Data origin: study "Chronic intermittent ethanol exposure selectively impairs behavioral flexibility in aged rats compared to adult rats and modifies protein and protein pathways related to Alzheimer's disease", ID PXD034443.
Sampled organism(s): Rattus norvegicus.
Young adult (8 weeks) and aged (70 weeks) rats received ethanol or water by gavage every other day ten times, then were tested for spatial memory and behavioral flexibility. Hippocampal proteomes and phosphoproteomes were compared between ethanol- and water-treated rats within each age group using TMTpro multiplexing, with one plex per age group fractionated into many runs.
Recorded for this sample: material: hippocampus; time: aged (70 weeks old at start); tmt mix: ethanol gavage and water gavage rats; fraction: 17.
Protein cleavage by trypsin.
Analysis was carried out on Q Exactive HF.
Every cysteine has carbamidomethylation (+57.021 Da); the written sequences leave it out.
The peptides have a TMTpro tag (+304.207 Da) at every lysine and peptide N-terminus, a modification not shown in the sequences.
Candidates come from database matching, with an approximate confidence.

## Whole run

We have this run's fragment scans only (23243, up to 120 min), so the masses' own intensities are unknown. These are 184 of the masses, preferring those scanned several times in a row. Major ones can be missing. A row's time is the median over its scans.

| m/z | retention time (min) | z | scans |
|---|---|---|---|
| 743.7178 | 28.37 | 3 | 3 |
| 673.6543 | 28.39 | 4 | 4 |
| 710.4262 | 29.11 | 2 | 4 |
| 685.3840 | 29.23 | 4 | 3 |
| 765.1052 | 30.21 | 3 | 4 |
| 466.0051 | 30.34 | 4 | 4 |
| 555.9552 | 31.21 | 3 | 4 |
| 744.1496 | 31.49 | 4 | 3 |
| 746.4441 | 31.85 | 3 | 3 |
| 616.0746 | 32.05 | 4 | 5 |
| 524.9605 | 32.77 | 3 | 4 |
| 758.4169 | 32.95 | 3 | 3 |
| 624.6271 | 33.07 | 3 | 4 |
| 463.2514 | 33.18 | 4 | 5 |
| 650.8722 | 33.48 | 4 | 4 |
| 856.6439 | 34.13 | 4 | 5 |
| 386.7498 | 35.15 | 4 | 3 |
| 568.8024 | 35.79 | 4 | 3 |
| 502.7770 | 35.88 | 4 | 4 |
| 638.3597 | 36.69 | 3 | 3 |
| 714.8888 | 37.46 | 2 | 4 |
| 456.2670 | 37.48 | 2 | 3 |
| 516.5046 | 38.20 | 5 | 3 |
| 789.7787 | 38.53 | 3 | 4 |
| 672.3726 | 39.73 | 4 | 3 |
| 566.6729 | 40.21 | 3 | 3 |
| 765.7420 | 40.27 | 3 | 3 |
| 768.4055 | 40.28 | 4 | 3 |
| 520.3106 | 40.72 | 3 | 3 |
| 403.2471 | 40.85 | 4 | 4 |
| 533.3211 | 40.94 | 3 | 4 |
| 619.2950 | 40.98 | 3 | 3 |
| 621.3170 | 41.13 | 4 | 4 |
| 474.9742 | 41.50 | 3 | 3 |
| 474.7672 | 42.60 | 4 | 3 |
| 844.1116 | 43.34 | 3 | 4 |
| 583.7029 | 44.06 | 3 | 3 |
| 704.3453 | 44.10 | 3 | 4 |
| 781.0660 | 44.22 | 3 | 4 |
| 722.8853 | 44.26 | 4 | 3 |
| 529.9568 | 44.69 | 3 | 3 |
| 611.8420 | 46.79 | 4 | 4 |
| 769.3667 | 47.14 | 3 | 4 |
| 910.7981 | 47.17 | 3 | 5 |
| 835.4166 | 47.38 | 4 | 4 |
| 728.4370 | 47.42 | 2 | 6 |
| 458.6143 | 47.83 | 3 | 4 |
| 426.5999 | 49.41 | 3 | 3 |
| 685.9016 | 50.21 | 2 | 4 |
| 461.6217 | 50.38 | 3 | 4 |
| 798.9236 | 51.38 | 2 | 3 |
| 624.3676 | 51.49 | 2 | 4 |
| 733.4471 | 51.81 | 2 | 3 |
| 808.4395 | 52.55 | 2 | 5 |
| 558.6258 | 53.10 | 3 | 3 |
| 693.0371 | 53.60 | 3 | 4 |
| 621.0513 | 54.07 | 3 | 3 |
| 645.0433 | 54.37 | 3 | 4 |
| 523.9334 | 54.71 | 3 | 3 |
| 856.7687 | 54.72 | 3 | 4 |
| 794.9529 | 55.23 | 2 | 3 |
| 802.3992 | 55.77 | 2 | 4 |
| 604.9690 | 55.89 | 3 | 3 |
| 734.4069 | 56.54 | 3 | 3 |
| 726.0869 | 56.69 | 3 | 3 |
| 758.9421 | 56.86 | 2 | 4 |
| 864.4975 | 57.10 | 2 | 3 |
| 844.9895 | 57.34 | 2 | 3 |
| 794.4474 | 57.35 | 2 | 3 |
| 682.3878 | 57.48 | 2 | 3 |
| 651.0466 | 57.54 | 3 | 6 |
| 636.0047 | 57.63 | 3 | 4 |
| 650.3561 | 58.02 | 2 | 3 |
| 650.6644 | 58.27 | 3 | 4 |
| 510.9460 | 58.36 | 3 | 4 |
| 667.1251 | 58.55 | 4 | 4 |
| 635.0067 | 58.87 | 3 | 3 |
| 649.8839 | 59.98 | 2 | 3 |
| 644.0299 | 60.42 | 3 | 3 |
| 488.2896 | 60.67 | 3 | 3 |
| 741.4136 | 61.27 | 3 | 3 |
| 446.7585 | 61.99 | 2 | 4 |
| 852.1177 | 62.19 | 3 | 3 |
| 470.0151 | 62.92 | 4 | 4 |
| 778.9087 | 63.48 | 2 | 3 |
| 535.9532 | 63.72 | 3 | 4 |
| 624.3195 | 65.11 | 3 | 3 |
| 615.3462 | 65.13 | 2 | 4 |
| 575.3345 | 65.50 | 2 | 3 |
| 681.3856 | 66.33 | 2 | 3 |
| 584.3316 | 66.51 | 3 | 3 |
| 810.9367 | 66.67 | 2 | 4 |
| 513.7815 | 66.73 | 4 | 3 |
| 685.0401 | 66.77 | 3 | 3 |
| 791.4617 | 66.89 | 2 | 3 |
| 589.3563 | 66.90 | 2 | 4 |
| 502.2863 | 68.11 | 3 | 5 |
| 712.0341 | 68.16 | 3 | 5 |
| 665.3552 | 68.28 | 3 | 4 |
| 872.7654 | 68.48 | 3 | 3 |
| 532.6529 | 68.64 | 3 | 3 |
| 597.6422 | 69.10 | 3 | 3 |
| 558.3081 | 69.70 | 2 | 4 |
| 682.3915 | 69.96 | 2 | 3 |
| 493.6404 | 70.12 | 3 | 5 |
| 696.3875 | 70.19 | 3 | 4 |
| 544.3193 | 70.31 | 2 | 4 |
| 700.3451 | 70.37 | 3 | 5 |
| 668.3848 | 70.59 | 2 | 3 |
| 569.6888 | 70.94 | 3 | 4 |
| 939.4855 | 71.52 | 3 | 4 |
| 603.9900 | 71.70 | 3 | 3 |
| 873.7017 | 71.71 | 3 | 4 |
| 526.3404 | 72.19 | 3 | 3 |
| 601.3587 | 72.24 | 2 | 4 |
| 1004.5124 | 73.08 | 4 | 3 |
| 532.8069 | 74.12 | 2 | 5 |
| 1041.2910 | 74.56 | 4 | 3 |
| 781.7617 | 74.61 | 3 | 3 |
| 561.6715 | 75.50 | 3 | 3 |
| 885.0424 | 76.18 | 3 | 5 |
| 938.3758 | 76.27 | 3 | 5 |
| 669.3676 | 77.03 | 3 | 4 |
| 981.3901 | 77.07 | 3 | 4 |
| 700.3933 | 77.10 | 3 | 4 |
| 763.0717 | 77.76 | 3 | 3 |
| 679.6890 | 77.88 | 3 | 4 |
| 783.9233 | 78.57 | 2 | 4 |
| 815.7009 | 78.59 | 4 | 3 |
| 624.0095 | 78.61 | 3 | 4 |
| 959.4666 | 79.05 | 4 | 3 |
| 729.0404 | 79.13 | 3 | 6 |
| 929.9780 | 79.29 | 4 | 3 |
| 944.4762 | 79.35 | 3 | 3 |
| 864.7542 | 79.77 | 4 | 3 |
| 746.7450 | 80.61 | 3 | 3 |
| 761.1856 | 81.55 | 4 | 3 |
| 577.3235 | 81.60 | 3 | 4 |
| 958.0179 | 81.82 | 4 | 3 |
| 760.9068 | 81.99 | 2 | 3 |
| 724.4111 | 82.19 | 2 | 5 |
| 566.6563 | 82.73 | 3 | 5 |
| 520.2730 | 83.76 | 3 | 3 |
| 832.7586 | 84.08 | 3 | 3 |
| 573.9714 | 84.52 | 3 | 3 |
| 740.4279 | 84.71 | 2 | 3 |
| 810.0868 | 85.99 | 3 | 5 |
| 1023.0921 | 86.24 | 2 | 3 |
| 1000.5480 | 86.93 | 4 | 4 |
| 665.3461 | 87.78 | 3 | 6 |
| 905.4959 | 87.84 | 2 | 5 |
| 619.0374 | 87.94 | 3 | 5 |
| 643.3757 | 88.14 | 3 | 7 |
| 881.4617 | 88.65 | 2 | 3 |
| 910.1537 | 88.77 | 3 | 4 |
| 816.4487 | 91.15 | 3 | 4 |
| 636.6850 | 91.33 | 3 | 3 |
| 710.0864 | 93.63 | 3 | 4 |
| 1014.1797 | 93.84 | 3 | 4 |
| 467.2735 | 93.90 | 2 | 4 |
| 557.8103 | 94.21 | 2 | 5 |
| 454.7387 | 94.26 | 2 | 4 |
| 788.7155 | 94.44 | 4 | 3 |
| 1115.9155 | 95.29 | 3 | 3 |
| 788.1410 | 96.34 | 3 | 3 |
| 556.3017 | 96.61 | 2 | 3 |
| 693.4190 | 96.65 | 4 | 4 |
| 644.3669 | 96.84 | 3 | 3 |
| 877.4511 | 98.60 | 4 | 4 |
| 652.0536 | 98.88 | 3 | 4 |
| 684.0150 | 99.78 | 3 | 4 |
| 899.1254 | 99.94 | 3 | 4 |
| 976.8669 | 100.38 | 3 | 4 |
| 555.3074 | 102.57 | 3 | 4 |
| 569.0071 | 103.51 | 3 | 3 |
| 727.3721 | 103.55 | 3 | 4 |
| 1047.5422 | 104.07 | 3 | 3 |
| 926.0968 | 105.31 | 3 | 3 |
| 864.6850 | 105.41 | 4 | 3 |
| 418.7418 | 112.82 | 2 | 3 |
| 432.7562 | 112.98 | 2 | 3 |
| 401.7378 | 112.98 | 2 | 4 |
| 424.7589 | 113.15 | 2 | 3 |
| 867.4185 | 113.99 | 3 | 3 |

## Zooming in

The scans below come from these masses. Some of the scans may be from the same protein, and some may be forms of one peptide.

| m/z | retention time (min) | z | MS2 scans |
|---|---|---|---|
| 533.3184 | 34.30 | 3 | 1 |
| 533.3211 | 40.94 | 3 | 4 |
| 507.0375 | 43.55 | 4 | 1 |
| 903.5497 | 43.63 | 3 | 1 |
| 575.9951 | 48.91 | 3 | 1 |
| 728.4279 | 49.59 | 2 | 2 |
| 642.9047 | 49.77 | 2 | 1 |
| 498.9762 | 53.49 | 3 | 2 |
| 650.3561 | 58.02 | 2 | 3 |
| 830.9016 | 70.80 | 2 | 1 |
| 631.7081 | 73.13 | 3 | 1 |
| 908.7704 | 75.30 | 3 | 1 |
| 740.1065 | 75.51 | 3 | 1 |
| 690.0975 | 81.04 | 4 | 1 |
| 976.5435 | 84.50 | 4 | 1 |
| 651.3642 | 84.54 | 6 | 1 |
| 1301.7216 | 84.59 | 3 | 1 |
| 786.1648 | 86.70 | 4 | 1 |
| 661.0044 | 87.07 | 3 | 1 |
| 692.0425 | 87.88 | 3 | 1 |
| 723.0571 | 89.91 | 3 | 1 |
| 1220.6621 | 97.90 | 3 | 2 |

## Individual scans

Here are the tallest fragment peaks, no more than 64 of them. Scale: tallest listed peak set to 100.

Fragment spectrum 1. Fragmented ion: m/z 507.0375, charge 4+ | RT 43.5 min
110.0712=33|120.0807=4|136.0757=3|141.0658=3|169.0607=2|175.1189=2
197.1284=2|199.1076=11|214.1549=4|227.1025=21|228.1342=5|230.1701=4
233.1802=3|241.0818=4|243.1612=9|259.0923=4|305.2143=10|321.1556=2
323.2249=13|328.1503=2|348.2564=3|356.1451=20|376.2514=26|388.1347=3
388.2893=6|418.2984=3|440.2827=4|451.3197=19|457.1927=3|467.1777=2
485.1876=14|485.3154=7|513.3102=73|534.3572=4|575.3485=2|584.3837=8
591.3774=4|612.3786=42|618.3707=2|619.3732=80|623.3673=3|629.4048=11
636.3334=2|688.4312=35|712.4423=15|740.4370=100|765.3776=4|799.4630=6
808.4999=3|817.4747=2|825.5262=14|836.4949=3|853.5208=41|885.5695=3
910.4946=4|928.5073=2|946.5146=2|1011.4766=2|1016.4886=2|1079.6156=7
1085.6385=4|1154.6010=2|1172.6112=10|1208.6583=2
Peak assignments:
- 451.3197: y1 +K
- 591.3774: y3 +T(-18.01)G
- 688.4312: y4 +P
- 817.4747: y5 +E
- 946.5146: y6 +E
- 1172.6112: y8 +PE
- 376.2514: b1 +A
- 513.3102: b2 +H
- 612.3786: b3 +V
- 740.4370: b4 +Q
- 853.5208: b5 +I
- 1079.6156: b7 +PE
- 1208.6583: b8 +E
- 799.4630: y5-H2O
- 928.5073: y6-H2O
- 1154.6010: y8-H2O
- 836.4949: b5-NH3
- 348.2564: a1
- 485.3154: a2
- 584.3837: a3
- 712.4423: a4
- 825.5262: a5
- 141.0658: internal-T(-18.01)G
- 199.1076: internal-PE-CO
- 227.1025: internal-PE
- 228.1342: internal-VQ
- 241.0818: internal-EE-H2O
- 259.0923: internal-EE
- 356.1451: internal-PEE
- 388.1347: internal-EEE
- 485.1876: internal-PEEE
- 110.0712: Imm-H
- 305.2143: intact tag
Peptide matches: {"AHVQIPEEEPT(-18.01)GK": "85%"}

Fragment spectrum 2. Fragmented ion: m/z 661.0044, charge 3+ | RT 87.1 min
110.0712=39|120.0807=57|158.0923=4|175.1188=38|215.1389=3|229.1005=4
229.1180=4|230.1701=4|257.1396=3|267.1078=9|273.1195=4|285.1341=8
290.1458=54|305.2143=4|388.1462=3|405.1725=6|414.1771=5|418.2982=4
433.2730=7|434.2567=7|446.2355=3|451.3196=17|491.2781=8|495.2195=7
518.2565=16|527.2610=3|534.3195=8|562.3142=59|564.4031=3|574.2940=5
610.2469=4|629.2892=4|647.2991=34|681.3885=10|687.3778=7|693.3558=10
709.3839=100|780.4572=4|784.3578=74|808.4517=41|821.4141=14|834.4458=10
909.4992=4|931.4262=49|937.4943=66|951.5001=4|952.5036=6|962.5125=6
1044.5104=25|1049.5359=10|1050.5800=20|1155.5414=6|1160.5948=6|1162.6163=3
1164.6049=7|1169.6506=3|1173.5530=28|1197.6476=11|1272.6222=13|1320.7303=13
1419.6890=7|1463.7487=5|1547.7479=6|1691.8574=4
Peak assignments:
- 175.1188: y1 +R
- 290.1458: y2 +D
- 405.1725: y3 +D
- 518.2565: y4 +I
- 647.2991: y5 +E
- 784.3578: y6 +H
- 931.4262: y7 +F
- 1044.5104: y8 +L
- 1173.5530: y9 +E
- 1272.6222: y10 +V
- 1419.6890: y11 +F
- 1547.7479: y13 +GA
- 434.2567: b1 +E
- 491.2781: b2 +G
- 562.3142: b3 +A
- 709.3839: b4 +F
- 808.4517: b5 +V
- 937.4943: b6 +E
- 1050.5800: b7 +L
- 1197.6476: b8 +F
- 1463.7487: b10 +HE
- 1691.8574: b12 +ID
- 158.0923: y1-NH3
- 273.1195: y2-NH3
- 388.1462: y3-NH3
- 629.2892: y5-H2O
- 1155.5414: y9-H2O
- 534.3195: a3
- 681.3885: a4
- 780.4572: a5
- 909.4992: a6
- 1169.6506: a8
- 229.1180: internal-VE
- 257.1396: internal-FH-CO
- 267.1078: internal-HE
- 285.1341: internal-FH
- 414.1771: internal-FHE
- 495.2195: internal-HEID
- 527.2610: internal-ELFH
- 110.0712: Imm-H
- 120.0807: Imm-F
- 305.2143: intact tag
Peptide matches: {"EGAFVELFHEIDDR": "99%"}

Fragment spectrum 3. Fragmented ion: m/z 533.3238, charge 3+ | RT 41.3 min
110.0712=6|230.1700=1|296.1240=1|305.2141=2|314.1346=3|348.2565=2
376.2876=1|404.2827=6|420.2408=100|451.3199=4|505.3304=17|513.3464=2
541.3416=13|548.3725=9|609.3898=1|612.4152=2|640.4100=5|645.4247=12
Peak assignments:
- 451.3199: y1 +K
- 548.3725: y2 +P
- 645.4247: y3 +P
- 404.2827: b1 +V
- 541.3416: b2 +H
- 640.4100: b3 +V
- 376.2876: a1
- 513.3464: a2
- 612.4152: a3
- 296.1240: internal-PTD-H2O
- 314.1346: internal-PTD
- 110.0712: Imm-H
- 305.2141: intact tag
Peptide matches: {"VHVPTDPPK": "99%"}

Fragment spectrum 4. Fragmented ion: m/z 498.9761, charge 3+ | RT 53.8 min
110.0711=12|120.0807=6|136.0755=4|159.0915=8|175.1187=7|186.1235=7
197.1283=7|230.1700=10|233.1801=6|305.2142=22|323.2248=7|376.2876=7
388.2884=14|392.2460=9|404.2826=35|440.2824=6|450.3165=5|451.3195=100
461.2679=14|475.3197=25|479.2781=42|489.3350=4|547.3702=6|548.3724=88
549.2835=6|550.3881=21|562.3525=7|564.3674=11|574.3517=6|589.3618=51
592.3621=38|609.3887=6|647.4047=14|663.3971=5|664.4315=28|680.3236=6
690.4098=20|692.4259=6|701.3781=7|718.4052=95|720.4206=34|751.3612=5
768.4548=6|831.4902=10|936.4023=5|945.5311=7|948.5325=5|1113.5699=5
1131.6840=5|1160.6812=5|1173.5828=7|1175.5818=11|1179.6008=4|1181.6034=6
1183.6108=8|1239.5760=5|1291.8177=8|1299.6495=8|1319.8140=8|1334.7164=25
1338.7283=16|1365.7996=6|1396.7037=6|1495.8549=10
Peak assignments:
- 451.3195: y1 +K
- 550.3881: y2 +V
- 664.4315: y3 +N
- 404.2826: b1 +V
- 475.3197: b2 +A
- 589.3618: b3 +N
- 718.4052: b4 +E
- 831.4902: b5 +L
- 945.5311: b6 +N
- 647.4047: y3-NH3
- 701.3781: b4-NH3
- 376.2876: a1
- 690.4098: a4
- 305.2142: intact tag
Peptide matches: {"VANELNVK": "99%"}

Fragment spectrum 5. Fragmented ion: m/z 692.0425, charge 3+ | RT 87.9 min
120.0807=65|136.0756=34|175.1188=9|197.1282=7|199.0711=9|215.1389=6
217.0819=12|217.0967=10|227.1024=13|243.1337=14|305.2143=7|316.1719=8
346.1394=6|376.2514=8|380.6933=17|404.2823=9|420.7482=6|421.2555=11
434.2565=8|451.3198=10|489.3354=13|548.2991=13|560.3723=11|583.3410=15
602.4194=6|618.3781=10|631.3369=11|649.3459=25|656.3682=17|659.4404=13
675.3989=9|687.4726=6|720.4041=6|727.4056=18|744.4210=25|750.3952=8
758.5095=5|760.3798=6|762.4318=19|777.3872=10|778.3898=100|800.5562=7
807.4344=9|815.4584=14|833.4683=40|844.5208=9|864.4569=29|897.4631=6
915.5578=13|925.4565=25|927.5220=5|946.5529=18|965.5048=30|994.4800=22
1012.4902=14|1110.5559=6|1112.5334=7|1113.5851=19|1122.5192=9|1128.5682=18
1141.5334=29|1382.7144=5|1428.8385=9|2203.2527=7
Peak assignments:
- 175.1188: y1 +R
- 421.2555: y3 +FV
- 720.4041: y6 +ALD
- 807.4344: y7 +S
- 864.4569: y8 +G
- 965.5048: y9 +T
- 1128.5682: y10 +Y
- 376.2514: b1 +A
- 489.3354: b2 +L
- 618.3781: b3 +E
- 675.3989: b4 +G
- 762.4318: b5 +S
- 833.4683: b6 +A
- 946.5529: b7 +L
- 1110.5559: y10-H2O
- 744.4210: b5-H2O
- 815.4584: b6-H2O
- 120.0807: Imm-F
- 136.0756: Imm-Y
- 305.2143: intact tag
Peptide matches: {"ALEGSALYTGSALDFVR": "99%"}

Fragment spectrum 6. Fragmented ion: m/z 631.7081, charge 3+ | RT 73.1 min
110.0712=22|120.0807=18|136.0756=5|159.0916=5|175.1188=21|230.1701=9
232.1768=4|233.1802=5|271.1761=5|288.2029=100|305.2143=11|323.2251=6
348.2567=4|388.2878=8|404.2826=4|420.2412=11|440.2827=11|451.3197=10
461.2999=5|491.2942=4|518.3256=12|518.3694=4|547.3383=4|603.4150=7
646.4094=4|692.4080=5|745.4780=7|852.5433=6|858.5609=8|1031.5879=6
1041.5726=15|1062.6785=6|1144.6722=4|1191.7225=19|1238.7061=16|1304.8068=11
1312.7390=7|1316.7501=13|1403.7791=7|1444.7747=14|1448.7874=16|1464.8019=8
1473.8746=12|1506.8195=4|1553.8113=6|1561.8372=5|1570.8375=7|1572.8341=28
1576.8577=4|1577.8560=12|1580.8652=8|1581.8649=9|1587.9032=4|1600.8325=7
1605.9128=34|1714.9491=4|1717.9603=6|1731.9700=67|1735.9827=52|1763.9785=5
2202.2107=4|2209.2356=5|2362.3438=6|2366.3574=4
Peak assignments:
- 175.1188: y1 +R
- 288.2029: y2 +I
- 1041.5726: y8
- 1473.8746: y9 +K
- 420.2412: b1 +D
- 852.5433: b2 +K
- 1062.6785: b4 +PL
- 1191.7225: b5 +E
- 1304.8068: b6 +L
- 1605.9128: b8 +WD
- 271.1761: y2-NH3
- 1587.9032: b8-H2O
- 159.0916: Imm-W
- 305.2143: intact tag
Peptide matches: {"DKPLELWDIR": "99%"}

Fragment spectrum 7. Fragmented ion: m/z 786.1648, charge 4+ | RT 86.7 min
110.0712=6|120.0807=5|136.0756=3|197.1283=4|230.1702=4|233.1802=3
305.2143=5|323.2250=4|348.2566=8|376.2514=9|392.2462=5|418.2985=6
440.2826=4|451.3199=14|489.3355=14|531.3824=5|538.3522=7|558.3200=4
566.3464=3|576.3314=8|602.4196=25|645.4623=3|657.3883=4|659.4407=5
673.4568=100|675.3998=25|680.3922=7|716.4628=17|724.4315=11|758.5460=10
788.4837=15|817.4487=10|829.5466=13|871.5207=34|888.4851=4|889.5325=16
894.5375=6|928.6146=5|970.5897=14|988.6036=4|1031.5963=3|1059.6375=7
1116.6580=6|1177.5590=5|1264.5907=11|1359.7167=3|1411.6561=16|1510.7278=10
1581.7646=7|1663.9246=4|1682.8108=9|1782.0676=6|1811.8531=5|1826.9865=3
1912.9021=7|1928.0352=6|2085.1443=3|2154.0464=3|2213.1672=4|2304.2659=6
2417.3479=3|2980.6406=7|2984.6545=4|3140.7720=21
Peak assignments:
- 451.3199: y1 +K
- 566.3464: y2 +D
- 680.3922: y3 +N
- 817.4487: y4 +H
- 888.4851: y5 +A
- 1177.5590: y7 +CE
- 1264.5907: y8 +S
- 1411.6561: y9 +F
- 1510.7278: y10 +V
- 1581.7646: y11 +A
- 1682.8108: y12 +T
- 1811.8531: y13 +E
- 1912.9021: y14 +T
- 2154.0464: y17 +AGL
- 392.2462: b1 +S
- 576.3314: b3 +PS
- 675.3998: b4 +V
- 788.4837: b5 +L
- 889.5325: b6 +T
- 988.6036: b7 +V
- 1059.6375: b8 +A
- 1116.6580: b9 +G
- 558.3200: b3-H2O
- 657.3883: b4-H2O
- 871.5207: b6-H2O
- 970.5897: b7-H2O
- 110.0712: Imm-H
- 120.0807: Imm-F
- 305.2143: intact tag
Peptide matches: {"SPSVLTVAGLTETAVFSCEAHNDK": "99%"}

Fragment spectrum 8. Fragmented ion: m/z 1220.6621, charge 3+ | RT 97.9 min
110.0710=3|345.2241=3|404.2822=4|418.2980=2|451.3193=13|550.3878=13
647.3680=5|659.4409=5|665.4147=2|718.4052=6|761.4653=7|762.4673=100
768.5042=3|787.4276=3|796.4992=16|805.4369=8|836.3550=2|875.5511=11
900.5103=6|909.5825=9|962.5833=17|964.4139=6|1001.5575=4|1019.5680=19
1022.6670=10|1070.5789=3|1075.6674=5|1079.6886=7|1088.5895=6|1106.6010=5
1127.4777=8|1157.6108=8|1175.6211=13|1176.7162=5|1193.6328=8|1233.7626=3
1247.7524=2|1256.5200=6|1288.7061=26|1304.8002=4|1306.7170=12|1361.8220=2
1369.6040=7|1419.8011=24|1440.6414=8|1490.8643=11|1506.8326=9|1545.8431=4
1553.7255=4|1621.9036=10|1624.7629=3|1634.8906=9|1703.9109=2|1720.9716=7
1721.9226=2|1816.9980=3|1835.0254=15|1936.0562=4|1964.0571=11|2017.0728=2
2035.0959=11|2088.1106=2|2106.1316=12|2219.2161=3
Peak assignments:
- 451.3193: y1 +K
- 550.3878: y2 +V
- 665.4147: y3 +D
- 762.4673: y4 +P
- 875.5511: y5 +I
- 962.5833: y6 +S
- 1075.6674: y7 +L
- 1176.7162: y8 +T
- 1247.7524: y9 +A
- 404.2822: b1 +V
- 647.3680: b3 +QD
- 718.4052: b4 +A
- 805.4369: b5 +S
- 1019.5680: b7 +LT
- 1106.6010: b8 +S
- 1193.6328: b9 +S
- 1306.7170: b10 +I
- 1419.8011: b11 +L
- 1506.8326: b12 +S
- 1634.8906: b14 +GA
- 1721.9226: b15 +S
- 1936.0562: b17 +LT
- 787.4276: b5-H2O
- 900.5103: b6-H2O
- 1001.5575: b7-H2O
- 1088.5895: b8-H2O
- 1175.6211: b9-H2O
- 1288.7061: b10-H2O
- 1545.8431: b13-H2O
- 1703.9109: b15-H2O
- 1816.9980: b16-H2O
Peptide matches: {"VQDASLTSSILSGASLTDSTSSATLSIPDVK": "99%"}

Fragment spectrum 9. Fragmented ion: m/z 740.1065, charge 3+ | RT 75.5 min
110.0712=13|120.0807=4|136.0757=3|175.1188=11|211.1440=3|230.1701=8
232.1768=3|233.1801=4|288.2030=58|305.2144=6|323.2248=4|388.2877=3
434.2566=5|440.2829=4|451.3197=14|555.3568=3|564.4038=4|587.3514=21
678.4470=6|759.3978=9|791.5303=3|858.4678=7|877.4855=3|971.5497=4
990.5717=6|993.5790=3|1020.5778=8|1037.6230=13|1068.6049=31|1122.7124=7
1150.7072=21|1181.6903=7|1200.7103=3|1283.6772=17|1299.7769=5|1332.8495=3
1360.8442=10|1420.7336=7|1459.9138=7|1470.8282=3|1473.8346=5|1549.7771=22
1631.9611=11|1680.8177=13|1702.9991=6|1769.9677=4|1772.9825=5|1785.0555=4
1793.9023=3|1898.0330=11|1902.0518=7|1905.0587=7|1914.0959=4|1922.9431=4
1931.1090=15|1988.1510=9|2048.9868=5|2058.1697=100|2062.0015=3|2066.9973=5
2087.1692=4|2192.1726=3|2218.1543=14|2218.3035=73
Peak assignments:
- 175.1188: y1 +R
- 288.2030: y2 +L
- 587.3514: y5 +AID
- 759.3978: y7 +GD
- 858.4678: y8 +V
- 971.5497: y9 +L
- 1068.6049: y10 +P
- 1181.6903: y11 +L
- 1785.0555: y14 +NGK
- 434.2566: b1 +E
- 1037.6230: b4 +NGK
- 1150.7072: b5 +L
- 1360.8442: b7 +PL
- 1459.9138: b8 +V
- 1631.9611: b10 +GD
- 1702.9991: b11 +A
- 1931.1090: b13 +ID
- 1914.0959: b13-NH3
- 1122.7124: a5
- 1332.8495: a7
- 2218.3035: precursor
- 305.2144: intact tag
Peptide matches: {"ENGKLPLVGDAIDLR": "99%"}

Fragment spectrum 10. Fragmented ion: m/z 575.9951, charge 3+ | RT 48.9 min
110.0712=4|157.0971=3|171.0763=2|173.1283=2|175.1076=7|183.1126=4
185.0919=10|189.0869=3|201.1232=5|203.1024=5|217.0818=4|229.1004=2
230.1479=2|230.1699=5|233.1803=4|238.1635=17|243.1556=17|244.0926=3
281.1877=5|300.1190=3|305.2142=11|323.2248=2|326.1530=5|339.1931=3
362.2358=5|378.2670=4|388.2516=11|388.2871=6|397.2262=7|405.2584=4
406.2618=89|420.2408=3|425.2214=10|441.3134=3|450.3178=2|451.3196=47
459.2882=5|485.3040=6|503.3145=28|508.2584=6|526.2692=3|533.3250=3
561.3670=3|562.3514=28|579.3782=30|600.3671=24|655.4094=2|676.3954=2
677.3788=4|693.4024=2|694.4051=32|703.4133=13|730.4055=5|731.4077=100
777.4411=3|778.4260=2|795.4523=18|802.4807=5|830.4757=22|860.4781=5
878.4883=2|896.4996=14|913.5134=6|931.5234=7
Peak assignments:
- 451.3196: y1 +K
- 579.3782: y2 +Q
- 694.4051: y3 +D
- 795.4523: y4 +T
- 896.4996: y5 +T
- 406.2618: b1 +T
- 503.3145: b2 +P
- 600.3671: b3 +P
- 731.4077: b4 +M
- 830.4757: b5 +V
- 931.5234: b6 +T
- 561.3670: y2-H2O
- 562.3514: y2-NH3
- 676.3954: y3-H2O
- 677.3788: y3-NH3
- 339.1931: y3-NH3²⁺
- 777.4411: y4-H2O
- 778.4260: y4-NH3
- 878.4883: y5-H2O
- 485.3040: b2-H2O
- 913.5134: b6-H2O
- 378.2670: a1
- 703.4133: a4
- 802.4807: a5
- 173.1283: internal-VT-CO
- 175.1076: internal-TT-CO
- 183.1126: internal-VT-H2O
- 185.0919: internal-TT-H2O
- 189.0869: internal-TD-CO
- 201.1232: internal-VT
- 203.1024: internal-TT
- 217.0818: internal-TD
- 229.1004: internal-PM
- 244.0926: internal-DQ
- 326.1530: internal-PPM
- 425.2214: internal-PPMV
- 526.2692: internal-PPMVT
- 305.2142: intact tag
Peptide matches: {"TPPMVTTDQK": "99%"}

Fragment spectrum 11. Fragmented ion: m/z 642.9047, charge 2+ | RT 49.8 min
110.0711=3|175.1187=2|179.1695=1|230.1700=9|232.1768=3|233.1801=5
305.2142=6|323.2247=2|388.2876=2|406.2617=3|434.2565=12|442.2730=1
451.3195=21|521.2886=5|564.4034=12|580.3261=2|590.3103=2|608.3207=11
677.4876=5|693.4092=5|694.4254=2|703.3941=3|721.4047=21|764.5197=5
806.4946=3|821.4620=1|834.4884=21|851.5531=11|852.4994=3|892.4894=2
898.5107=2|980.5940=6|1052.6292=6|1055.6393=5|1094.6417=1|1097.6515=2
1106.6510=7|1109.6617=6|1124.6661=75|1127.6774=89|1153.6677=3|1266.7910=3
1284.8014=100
Peak assignments: none made
Peptide matches: not identified

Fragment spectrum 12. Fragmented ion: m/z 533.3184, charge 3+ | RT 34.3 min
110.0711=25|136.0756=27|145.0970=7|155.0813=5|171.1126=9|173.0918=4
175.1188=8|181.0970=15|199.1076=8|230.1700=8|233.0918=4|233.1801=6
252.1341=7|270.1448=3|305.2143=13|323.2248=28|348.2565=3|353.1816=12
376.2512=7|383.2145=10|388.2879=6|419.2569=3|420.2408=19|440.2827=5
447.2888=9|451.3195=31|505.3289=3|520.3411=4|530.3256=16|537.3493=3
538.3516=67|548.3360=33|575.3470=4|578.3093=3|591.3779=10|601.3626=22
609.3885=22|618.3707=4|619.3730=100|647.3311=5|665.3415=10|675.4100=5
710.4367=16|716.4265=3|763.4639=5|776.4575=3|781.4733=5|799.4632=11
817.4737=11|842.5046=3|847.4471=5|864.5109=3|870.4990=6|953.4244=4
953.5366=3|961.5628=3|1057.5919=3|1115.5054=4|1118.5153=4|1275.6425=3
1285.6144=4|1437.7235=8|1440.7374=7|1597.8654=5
Peak assignments:
- 451.3195: y1 +K
- 538.3516: y2 +S
- 609.3885: y3 +A
- 710.4367: y4 +T
- 781.4733: y5 +A
- 376.2512: b1 +A
- 447.2888: b2 +A
- 548.3360: b3 +T
- 619.3730: b4 +A
- 716.4265: b5 +P
- 817.4737: b6 +T
- 591.3779: y3-H2O
- 763.4639: y5-H2O
- 864.5109: y6-H2O
- 961.5628: y7-H2O
- 530.3256: b3-H2O
- 601.3626: b4-H2O
- 799.4632: b6-H2O
- 870.4990: b7-H2O
- 348.2565: a1
- 520.3411: a3
- 145.0970: internal-AT-CO
- 155.0813: internal-AT-H2O
- 171.1126: internal-PT-CO
- 173.0918: internal-AT
- 181.0970: internal-PT-H2O
- 199.1076: internal-PT
- 252.1341: internal-TAP-H2O
- 270.1448: internal-TAP
- 305.2143: intact tag
Peptide matches: {"AATAPTATASK": "99%"}

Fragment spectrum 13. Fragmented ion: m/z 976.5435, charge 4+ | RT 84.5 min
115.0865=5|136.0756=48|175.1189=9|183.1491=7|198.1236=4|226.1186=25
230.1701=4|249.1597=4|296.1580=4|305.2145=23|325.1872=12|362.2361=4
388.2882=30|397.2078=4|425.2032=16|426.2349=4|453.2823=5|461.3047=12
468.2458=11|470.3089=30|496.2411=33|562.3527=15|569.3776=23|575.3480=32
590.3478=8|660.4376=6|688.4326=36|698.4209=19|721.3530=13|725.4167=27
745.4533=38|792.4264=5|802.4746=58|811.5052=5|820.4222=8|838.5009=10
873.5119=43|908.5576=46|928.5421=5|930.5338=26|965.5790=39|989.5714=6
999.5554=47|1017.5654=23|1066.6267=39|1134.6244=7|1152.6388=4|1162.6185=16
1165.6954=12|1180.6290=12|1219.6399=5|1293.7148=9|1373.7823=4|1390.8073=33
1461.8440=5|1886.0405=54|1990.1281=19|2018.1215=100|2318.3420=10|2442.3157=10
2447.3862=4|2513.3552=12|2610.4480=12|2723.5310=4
Peak assignments:
- 175.1189: y1 +R
- 470.3089: y4 +PVV
- 569.3776: y5 +V
- 698.4209: y6 +E
- 811.5052: y7 +I
- 908.5576: y8 +P
- 965.5790: y9 +G
- 1066.6267: y10 +T
- 1165.6954: y11 +V
- 1390.8073: y13 +PQ
- 1461.8440: y14 +A
- 1886.0405: y18
- 2318.3420: y19 +K
- 2447.3862: y20 +E
- 2723.5310: y22 +IY
- 362.2361: b1 +G
- 461.3047: b2 +V
- 575.3480: b3 +N
- 688.4326: b4 +I
- 745.4533: b5 +G
- 802.4746: b6 +G
- 873.5119: b7 +A
- 930.5338: b8 +G
- 1017.5654: b9 +S
- 1180.6290: b10 +Y
- 1293.7148: b11 +I
- 2018.1215: b14 +YEK
- 2442.3157: b18
- 2513.3552: b19 +A
- 453.2823: y4-NH3
- 1373.7823: y13-NH3
- 999.5554: b9-H2O
- 1162.6185: b10-H2O
- 660.4376: a4
- 989.5714: a9
- 1152.6388: a10
- 1990.1281: a14
- 198.1236: internal-PQ-CO
- 226.1186: internal-PQ
- 325.1872: internal-PQV
- 397.2078: internal-GPIE
- 425.2032: internal-PPTE
- 426.2349: internal-PQVT
- 496.2411: internal-PPTEA
- 562.3527: internal-EK
- 725.4167: internal-YEK
- 838.5009: internal-IYEK
- 136.0756: Imm-Y
- 305.2145: intact tag
Peptide matches: {"GVNIGGAGSYIYEKPPTEAPQVTGPIEVPVVR": "99%"}

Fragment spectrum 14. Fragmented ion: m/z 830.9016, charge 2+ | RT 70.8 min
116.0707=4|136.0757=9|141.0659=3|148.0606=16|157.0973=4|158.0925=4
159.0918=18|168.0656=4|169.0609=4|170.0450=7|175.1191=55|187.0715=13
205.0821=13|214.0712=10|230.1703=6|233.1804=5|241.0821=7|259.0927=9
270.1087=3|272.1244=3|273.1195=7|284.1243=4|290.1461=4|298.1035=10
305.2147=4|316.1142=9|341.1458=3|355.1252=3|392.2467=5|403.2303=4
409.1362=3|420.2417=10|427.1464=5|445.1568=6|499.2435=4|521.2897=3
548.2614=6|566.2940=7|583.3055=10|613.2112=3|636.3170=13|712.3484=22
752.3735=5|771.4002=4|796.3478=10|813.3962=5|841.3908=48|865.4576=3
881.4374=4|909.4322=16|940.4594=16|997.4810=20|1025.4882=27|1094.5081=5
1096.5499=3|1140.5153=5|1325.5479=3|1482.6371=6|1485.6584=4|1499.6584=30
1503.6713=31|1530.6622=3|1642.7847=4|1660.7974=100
Peak assignments:
- 175.1191: y1 +R
- 290.1461: y2 +D
- 403.2303: y3 +L
- 566.2940: y4 +Y
- 752.3735: y5 +W
- 865.4576: y6 +L
- 1025.4882: y7 +C
- 1140.5153: y8 +D
- 392.2467: b1 +S
- 521.2897: b2 +E
- 636.3170: b3 +D
- 796.3478: b4 +C
- 909.4322: b5 +L
- 158.0925: y1-NH3
- 273.1195: y2-NH3
- 881.4374: a5
- 1660.7974: precursor
- 136.0757: Imm-Y
- 159.0918: Imm-W
- 305.2147: intact tag
Peptide matches: {"SEDCLWYLDR": "99%"}

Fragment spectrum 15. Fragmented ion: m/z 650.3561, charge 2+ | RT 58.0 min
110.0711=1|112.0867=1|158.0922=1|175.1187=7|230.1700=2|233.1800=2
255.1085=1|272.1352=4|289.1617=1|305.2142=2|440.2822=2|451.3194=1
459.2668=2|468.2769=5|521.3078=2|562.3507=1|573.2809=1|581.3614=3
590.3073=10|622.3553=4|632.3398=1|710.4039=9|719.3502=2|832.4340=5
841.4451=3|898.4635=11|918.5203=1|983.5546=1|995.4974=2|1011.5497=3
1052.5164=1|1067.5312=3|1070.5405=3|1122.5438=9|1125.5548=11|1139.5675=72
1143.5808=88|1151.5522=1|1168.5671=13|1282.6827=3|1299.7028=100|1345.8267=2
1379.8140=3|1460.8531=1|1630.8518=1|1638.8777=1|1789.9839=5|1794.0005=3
Peak assignments:
- 175.1187: y1 +R
- 289.1617: y2 +N
- 459.2668: y4 +GI
- 590.3073: y5 +M
- 719.3502: y6 +E
- 832.4340: y7 +L
- 468.2769: b1 +Y
- 581.3614: b2 +L
- 710.4039: b3 +E
- 841.4451: b4 +M
- 898.4635: b5 +G
- 1011.5497: b6 +I
- 158.0922: y1-NH3
- 272.1352: y2-NH3
- 573.2809: y5-NH3
- 440.2822: a1
- 983.5546: a6
- 1299.7028: precursor
- 112.0867: Imm-R-NH3
- 305.2142: intact tag
Peptide matches: {"YLEMGINR": "99%"}

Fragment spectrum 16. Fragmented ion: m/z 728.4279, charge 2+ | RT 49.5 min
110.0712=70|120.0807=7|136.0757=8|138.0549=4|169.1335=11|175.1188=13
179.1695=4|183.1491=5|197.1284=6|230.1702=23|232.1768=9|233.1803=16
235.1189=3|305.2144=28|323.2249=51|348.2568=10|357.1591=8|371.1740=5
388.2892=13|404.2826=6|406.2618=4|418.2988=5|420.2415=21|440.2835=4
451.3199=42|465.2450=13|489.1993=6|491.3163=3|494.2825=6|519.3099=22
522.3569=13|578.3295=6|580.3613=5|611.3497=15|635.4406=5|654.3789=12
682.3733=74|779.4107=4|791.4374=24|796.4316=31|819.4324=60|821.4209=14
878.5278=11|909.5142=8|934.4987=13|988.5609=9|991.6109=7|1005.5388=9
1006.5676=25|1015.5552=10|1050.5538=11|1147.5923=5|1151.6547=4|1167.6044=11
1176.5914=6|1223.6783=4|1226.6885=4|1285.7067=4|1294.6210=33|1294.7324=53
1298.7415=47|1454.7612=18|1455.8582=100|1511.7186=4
Peak assignments:
- 451.3199: y1 +K
- 522.3569: y2 +A
- 635.4406: y3 +I
- 878.5278: y6 +GGE
- 991.6109: y7 +I
- 465.2450: b1 +C
- 578.3295: b2 +I
- 821.4209: b5 +GGE
- 934.4987: b6 +I
- 1005.5388: b7 +A
- 1455.8582: precursor
- 305.2144: intact tag
Peptide matches: {"CIGGEIAK": "90%"}

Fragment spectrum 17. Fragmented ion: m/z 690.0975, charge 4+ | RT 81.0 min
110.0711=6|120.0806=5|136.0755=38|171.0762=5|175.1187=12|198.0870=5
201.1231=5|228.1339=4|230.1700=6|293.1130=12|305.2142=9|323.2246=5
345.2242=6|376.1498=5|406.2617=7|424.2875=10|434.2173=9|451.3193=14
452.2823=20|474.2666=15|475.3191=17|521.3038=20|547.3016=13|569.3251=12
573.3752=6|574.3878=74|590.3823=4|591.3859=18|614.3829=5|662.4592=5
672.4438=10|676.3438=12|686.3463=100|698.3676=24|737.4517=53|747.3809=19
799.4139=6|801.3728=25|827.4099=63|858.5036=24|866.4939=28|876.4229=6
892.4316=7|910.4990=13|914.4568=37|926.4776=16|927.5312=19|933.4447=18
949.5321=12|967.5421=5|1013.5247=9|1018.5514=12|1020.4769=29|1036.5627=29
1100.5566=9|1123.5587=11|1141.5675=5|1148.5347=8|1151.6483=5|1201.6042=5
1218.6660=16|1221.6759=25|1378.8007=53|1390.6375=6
Peak assignments:
- 175.1187: y1 +R
- 434.2173: y3 +CV
- 547.3016: y4 +I
- 676.3438: y5 +E
- 747.3809: y6 +A
- 876.4229: y7 +E
- 933.4447: y8 +G
- 1020.4769: y9 +S
- 1148.5347: y10 +Q
- 1390.6375: y12 +NQ
- 406.2617: b1 +T
- 569.3251: b2 +Y
- 698.3676: b3 +E
- 827.4099: b4 +E
- 926.4776: b5 +V
- 1141.5675: b7 +QS
- 1123.5587: b7-H2O
- 799.4139: a4
- 136.0755: Imm-Y
- 305.2142: intact tag
Peptide matches: {"TYEEVQSIINQQSGEAEICVR": "99%"}

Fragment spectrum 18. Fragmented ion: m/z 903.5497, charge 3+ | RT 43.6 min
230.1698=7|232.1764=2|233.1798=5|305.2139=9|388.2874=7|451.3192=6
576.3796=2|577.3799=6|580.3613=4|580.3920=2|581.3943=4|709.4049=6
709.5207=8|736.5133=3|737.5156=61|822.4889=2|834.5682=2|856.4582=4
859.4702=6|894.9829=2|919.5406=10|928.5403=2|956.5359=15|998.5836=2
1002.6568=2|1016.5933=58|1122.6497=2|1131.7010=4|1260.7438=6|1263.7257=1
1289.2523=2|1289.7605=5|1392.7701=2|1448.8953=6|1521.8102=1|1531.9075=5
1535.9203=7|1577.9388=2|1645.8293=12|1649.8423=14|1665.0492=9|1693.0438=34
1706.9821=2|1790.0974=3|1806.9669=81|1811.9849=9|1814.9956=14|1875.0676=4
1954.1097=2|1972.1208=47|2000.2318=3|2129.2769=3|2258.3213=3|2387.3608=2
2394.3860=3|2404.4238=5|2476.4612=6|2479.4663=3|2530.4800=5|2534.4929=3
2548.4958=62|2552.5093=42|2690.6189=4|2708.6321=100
Peak assignments:
- 451.3192: y1 +K
- 580.3613: y2 +E
- 709.4049: y3 +E
- 822.4889: y4 +L
- 919.5406: y5 +P
- 1016.5933: y6 +P
- 1448.8953: y7 +K
- 1577.9388: y8 +E
- 1706.9821: y9 +E
- 1875.0676: y11 +PA
- 1972.1208: y12 +P
- 737.5156: b1 +K
- 834.5682: b2 +P
- 1002.6568: b4 +PA
- 1131.7010: b5 +E
- 1260.7438: b6 +E
- 1693.0438: b7 +K
- 1790.0974: b8 +P
- 2000.2318: b10 +PL
- 2129.2769: b11 +E
- 2258.3213: b12 +E
- 998.5836: y6-H2O
- 1954.1097: y12-H2O
- 709.5207: a1
- 1665.0492: a7
- 2708.6321: precursor
- 956.5359: internal-PPAEEK
- 305.2139: intact tag
Peptide matches: {"KPPAEEKPPLEEK": "99%"}

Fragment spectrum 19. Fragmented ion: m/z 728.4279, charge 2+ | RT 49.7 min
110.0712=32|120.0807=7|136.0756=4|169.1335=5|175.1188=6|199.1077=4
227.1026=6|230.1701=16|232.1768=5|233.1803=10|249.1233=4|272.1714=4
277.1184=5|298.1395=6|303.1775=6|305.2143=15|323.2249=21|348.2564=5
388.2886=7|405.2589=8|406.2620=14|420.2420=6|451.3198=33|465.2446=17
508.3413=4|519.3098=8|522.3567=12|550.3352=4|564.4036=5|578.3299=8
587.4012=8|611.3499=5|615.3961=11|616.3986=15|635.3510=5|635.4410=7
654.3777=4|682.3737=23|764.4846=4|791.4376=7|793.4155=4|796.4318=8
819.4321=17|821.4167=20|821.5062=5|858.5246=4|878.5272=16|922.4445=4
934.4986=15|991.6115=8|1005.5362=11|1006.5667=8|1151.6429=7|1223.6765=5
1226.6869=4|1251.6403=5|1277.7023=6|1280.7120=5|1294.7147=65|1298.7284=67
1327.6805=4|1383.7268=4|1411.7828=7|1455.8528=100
Same precursor as scan 16 and at about the same time. Recurring here: that scan's b5, b6, b7, y1, y2, y3, y6 and y7.
Peak assignments:
- 451.3198: y1 +K
- 522.3567: y2 +A
- 635.4410: y3 +I
- 764.4846: y4 +E
- 821.5062: y5 +G
- 878.5272: y6 +G
- 991.6115: y7 +I
- 465.2446: b1 +C
- 578.3299: b2 +I
- 635.3510: b3 +G
- 821.4167: b5 +GE
- 934.4986: b6 +I
- 1005.5362: b7 +A
- 550.3352: a2
- 793.4155: a5
- 1455.8528: precursor
- 305.2143: intact tag
Peptide matches: {"CIGGEIAK": "99%"}

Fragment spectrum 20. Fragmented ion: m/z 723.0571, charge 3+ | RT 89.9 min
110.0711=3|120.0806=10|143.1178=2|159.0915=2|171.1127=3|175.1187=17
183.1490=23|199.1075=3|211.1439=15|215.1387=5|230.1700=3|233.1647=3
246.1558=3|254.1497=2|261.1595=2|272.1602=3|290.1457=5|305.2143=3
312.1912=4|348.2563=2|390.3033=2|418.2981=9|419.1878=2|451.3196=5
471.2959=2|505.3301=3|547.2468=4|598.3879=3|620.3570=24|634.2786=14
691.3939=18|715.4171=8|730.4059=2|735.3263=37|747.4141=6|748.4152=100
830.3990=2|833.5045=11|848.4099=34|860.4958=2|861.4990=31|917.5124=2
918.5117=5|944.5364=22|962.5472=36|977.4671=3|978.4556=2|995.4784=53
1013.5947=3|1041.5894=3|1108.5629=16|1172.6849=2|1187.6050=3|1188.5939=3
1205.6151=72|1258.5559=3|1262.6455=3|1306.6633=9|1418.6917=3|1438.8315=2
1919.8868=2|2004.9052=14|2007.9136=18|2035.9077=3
Peak assignments:
- 175.1187: y1 +R
- 290.1457: y2 +D
- 419.1878: y3 +E
- 547.2468: y4 +Q
- 634.2786: y5 +S
- 735.3263: y6 +T
- 848.4099: y7 +L
- 995.4784: y8 +F
- 1108.5629: y9 +L
- 1205.6151: y10 +P
- 1306.6633: y11 +T
- 418.2981: b1 +L
- 505.3301: b2 +S
- 620.3570: b3 +D
- 691.3939: b4 +A
- 748.4152: b5 +G
- 861.4990: b6 +I
- 962.5472: b7 +T
- 1172.6849: b9 +PL
- 830.3990: y7-H2O
- 977.4671: y8-H2O
- 978.4556: y8-NH3
- 1187.6050: y10-H2O
- 1188.5939: y10-NH3
- 730.4059: b5-H2O
- 944.5364: b7-H2O
- 1041.5894: b8-H2O
- 390.3033: a1
- 833.5045: a6
- 143.1178: internal-GI-CO
- 171.1127: internal-GI
- 183.1490: internal-PL-CO
- 199.1075: internal-TP
- 211.1439: internal-PL
- 215.1387: internal-IT
- 233.1647: internal-LF-CO
- 254.1497: internal-GIT-H2O
- 261.1595: internal-LF
- 272.1602: internal-GIT
- 312.1912: internal-ITP
- 471.2959: internal-PLFL
- 120.0806: Imm-F
- 305.2143: intact tag
Peptide matches: {"LSDAGITPLFLTSQEDR": "99%"}

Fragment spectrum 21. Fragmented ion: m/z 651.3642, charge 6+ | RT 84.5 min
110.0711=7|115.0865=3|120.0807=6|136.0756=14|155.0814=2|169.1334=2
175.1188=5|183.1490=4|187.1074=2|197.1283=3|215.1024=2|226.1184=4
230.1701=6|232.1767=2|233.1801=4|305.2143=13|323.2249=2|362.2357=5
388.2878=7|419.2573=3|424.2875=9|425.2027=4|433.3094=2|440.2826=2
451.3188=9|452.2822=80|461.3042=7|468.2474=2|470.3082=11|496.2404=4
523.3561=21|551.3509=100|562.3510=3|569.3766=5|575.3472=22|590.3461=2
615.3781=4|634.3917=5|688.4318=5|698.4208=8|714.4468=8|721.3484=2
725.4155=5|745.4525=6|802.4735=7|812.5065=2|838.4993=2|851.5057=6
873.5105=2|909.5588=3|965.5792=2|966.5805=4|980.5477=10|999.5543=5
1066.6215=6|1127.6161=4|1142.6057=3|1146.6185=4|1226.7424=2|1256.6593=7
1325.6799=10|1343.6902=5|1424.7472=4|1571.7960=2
The same neutral mass as scan 13, in a different charge state and at about the same time. The peaks in common include that scan's b6, b7, y1, y4, y5, y6, y9 and y10.
Peak assignments:
- 175.1188: y1 +R
- 470.3082: y4 +PVV
- 569.3766: y5 +V
- 698.4208: y6 +E
- 965.5792: y9 +GPI
- 1066.6215: y10 +T
- 362.2357: b1 +G
- 461.3042: b2 +V
- 575.3472: b3 +N
- 688.4318: b4 +I
- 745.4525: b5 +G
- 802.4735: b6 +G
- 873.5105: b7 +A
- 999.5543: b9-H2O
- 433.3094: a2
- 425.2027: internal-PPTE
- 496.2404: internal-PPTEA
- 725.4155: internal-YEK
- 838.4993: internal-IYEK
- 136.0756: Imm-Y
- 305.2143: intact tag
Peptide matches: {"GVNIGGAGSYIYEKPPTEAPQVTGPIEVPVVR": "90%"}

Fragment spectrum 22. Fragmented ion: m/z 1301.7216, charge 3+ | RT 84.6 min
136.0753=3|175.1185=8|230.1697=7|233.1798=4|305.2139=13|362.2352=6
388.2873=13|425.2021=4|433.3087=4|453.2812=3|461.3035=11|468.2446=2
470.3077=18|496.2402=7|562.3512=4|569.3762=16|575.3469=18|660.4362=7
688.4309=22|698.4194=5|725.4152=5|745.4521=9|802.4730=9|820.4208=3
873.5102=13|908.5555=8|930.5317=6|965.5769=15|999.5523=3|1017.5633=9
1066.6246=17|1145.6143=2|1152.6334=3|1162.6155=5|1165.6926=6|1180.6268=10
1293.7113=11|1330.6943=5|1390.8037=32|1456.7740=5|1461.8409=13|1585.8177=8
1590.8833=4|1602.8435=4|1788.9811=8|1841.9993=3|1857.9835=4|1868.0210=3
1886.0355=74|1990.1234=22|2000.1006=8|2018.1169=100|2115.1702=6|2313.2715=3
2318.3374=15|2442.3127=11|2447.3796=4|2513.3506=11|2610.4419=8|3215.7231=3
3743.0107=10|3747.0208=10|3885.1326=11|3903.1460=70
Same neutral mass as scan 21, at another charge and at about the same time. The peaks in common include scan 21's b6, b7, y1, y4, y5, y6, y9 and y10.
Peak assignments:
- 175.1185: y1 +R
- 470.3077: y4 +PVV
- 569.3762: y5 +V
- 698.4194: y6 +E
- 908.5555: y8 +PI
- 965.5769: y9 +G
- 1066.6246: y10 +T
- 1165.6926: y11 +V
- 1390.8037: y13 +PQ
- 1461.8409: y14 +A
- 1590.8833: y15 +E
- 1788.9811: y17 +PT
- 1886.0355: y18 +P
- 2318.3374: y19 +K
- 2447.3796: y20 +E
- 3215.7231: y28
- 362.2352: b1 +G
- 461.3035: b2 +V
- 575.3469: b3 +N
- 688.4309: b4 +I
- 745.4521: b5 +G
- 802.4730: b6 +G
- 873.5102: b7 +A
- 930.5317: b8 +G
- 1017.5633: b9 +S
- 1180.6268: b10 +Y
- 1293.7113: b11 +I
- 1456.7740: b12 +Y
- 1585.8177: b13 +E
- 2018.1169: b14 +K
- 2115.1702: b15 +P
- 2313.2715: b17 +PT
- 2442.3127: b18 +E
- 2513.3506: b19 +A
- 453.2812: y4-NH3
- 1868.0210: y18-H2O
- 999.5523: b9-H2O
- 1162.6155: b10-H2O
- 2000.1006: b14-H2O
- 433.3087: a2
- 660.4362: a4
- 1152.6334: a10
- 1990.1234: a14
- 3903.1460: precursor
- 425.2021: internal-PPTE
- 496.2402: internal-PPTEA
- 562.3512: internal-EK
- 725.4152: internal-YEK
- 136.0753: Imm-Y
- 305.2139: intact tag
Peptide matches: {"GVNIGGAGSYIYEKPPTEAPQVTGPIEVPVVR": "99%"}

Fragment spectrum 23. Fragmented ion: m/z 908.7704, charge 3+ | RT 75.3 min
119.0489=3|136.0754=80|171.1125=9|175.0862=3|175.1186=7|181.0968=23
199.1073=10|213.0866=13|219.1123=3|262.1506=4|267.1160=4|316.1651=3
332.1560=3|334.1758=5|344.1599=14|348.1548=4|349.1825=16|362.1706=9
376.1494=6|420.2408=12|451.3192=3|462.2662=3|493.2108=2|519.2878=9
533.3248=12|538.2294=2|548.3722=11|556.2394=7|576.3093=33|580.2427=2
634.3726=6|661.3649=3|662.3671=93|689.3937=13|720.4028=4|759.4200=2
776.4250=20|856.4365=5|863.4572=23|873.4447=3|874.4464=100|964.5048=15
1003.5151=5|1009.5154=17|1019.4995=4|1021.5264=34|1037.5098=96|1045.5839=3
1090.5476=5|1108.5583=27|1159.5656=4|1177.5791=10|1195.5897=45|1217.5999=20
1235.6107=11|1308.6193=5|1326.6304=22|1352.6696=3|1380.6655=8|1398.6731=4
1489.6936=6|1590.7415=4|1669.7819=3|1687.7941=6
Peak assignments:
- 175.1186: y1 +R
- 262.1506: y2 +S
- 349.1825: y3 +S
- 462.2662: y4 +I
- 519.2878: y5 +G
- 576.3093: y6 +G
- 689.3937: y7 +I
- 776.4250: y8 +S
- 863.4572: y9 +S
- 964.5048: y10 +T
- 1021.5264: y11 +G
- 1108.5583: y12 +S
- 1195.5897: y13 +S
- 1326.6304: y14 +M
- 1489.6936: y15 +Y
- 1590.7415: y16 +T
- 1687.7941: y17 +P
- 420.2408: b1 +D
- 533.3248: b2 +L
- 662.3671: b3 +E
- 759.4200: b4 +P
- 874.4464: b5 +D
- 1037.5098: b6 +Y
- 1235.6107: b8 +PT
- 1398.6731: b9 +Y
- 332.1560: y3-NH3
- 1003.5151: y11-H2O
- 1090.5476: y12-H2O
- 1177.5791: y13-H2O
- 1308.6193: y14-H2O
- 1669.7819: y17-H2O
- 856.4365: b5-H2O
- 1019.4995: b6-H2O
- 1217.5999: b8-H2O
- 1380.6655: b9-H2O
- 634.3726: a3
- 1009.5154: a6
- 171.1125: internal-IG
- 181.0968: internal-PT-H2O
- 199.1073: internal-PT
- 213.0866: internal-PD
- 344.1599: internal-YPT-H2O
- 362.1706: internal-YPT
- 376.1494: internal-PDY
- 493.2108: internal-PTYM
- 580.2427: internal-PTYMS
- 136.0754: Imm-Y
Peptide matches: {"DLEPDYPTYMSSGTSSIGGISSR": "99%"}

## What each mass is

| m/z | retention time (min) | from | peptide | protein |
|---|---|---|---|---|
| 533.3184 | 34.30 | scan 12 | AATAPTATASK | Pclo |
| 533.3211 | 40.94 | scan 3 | VHVPTDPPK | Fbxw9 |
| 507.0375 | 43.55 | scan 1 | AHVQIPEEEPT(-18.01)GK | Pclo |
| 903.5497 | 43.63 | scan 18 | KPPAEEKPPLEEK | Pclo |
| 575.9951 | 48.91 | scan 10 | TPPMVTTDQK | Pclo |
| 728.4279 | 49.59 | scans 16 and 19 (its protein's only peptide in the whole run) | CIGGEIAK | Atp11b (rests on one peptide) |
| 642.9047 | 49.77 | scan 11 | no label | - |
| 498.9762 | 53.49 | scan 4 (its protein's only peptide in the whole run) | VANELNVK | Slc66a2 (rests on one peptide) |
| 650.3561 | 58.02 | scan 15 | YLEMGINR | Pclo |
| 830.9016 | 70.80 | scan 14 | SEDCLWYLDR | Shisa4 |
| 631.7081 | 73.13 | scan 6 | DKPLELWDIR | Wdr11 |
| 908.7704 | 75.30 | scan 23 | DLEPDYPTYMSSGTSSIGGISSR | Pclo |
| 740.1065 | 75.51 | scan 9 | ENGKLPLVGDAIDLR | a variant or close relative of Pclo |
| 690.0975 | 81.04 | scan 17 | TYEEVQSIINQQSGEAEICVR | Pclo |
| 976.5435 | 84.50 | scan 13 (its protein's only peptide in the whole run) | GVNIGGAGSYIYEKPPTEAPQVTGPIEVPVVR | Crip2 (rests on one peptide) |
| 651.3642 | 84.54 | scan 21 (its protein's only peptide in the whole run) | GVNIGGAGSYIYEKPPTEAPQVTGPIEVPVVR | Crip2 (rests on one peptide) |
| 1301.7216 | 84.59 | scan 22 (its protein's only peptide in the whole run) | GVNIGGAGSYIYEKPPTEAPQVTGPIEVPVVR | Crip2 (rests on one peptide) |
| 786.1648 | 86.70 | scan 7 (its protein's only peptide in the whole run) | SPSVLTVAGLTETAVFSCEAHNDK | Mertk (rests on one peptide) |
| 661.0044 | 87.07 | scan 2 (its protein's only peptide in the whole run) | EGAFVELFHEIDDR | Abca1 (rests on one peptide) |
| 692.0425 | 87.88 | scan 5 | ALEGSALYTGSALDFVR | Col6a3 |
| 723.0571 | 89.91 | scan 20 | LSDAGITPLFLTSQEDR | Col6a3 |
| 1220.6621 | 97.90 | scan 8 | VQDASLTSSILSGASLTDSTSSATLSIPDVK | Pclo |

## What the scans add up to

- Scans 1, 8, 9, 10, 12, 15, 17, 18 and 23: 9 peptides of Protein piccolo (Pclo, Q9JKS6) or of its close relatives.
- Scans 5 and 20: 2 peptides of Collagen alpha-3(VI) chain (Col6a3, A0A8I6AHL9). These scans cover residues 517-533 and 2530-2546 of its 3316 residues.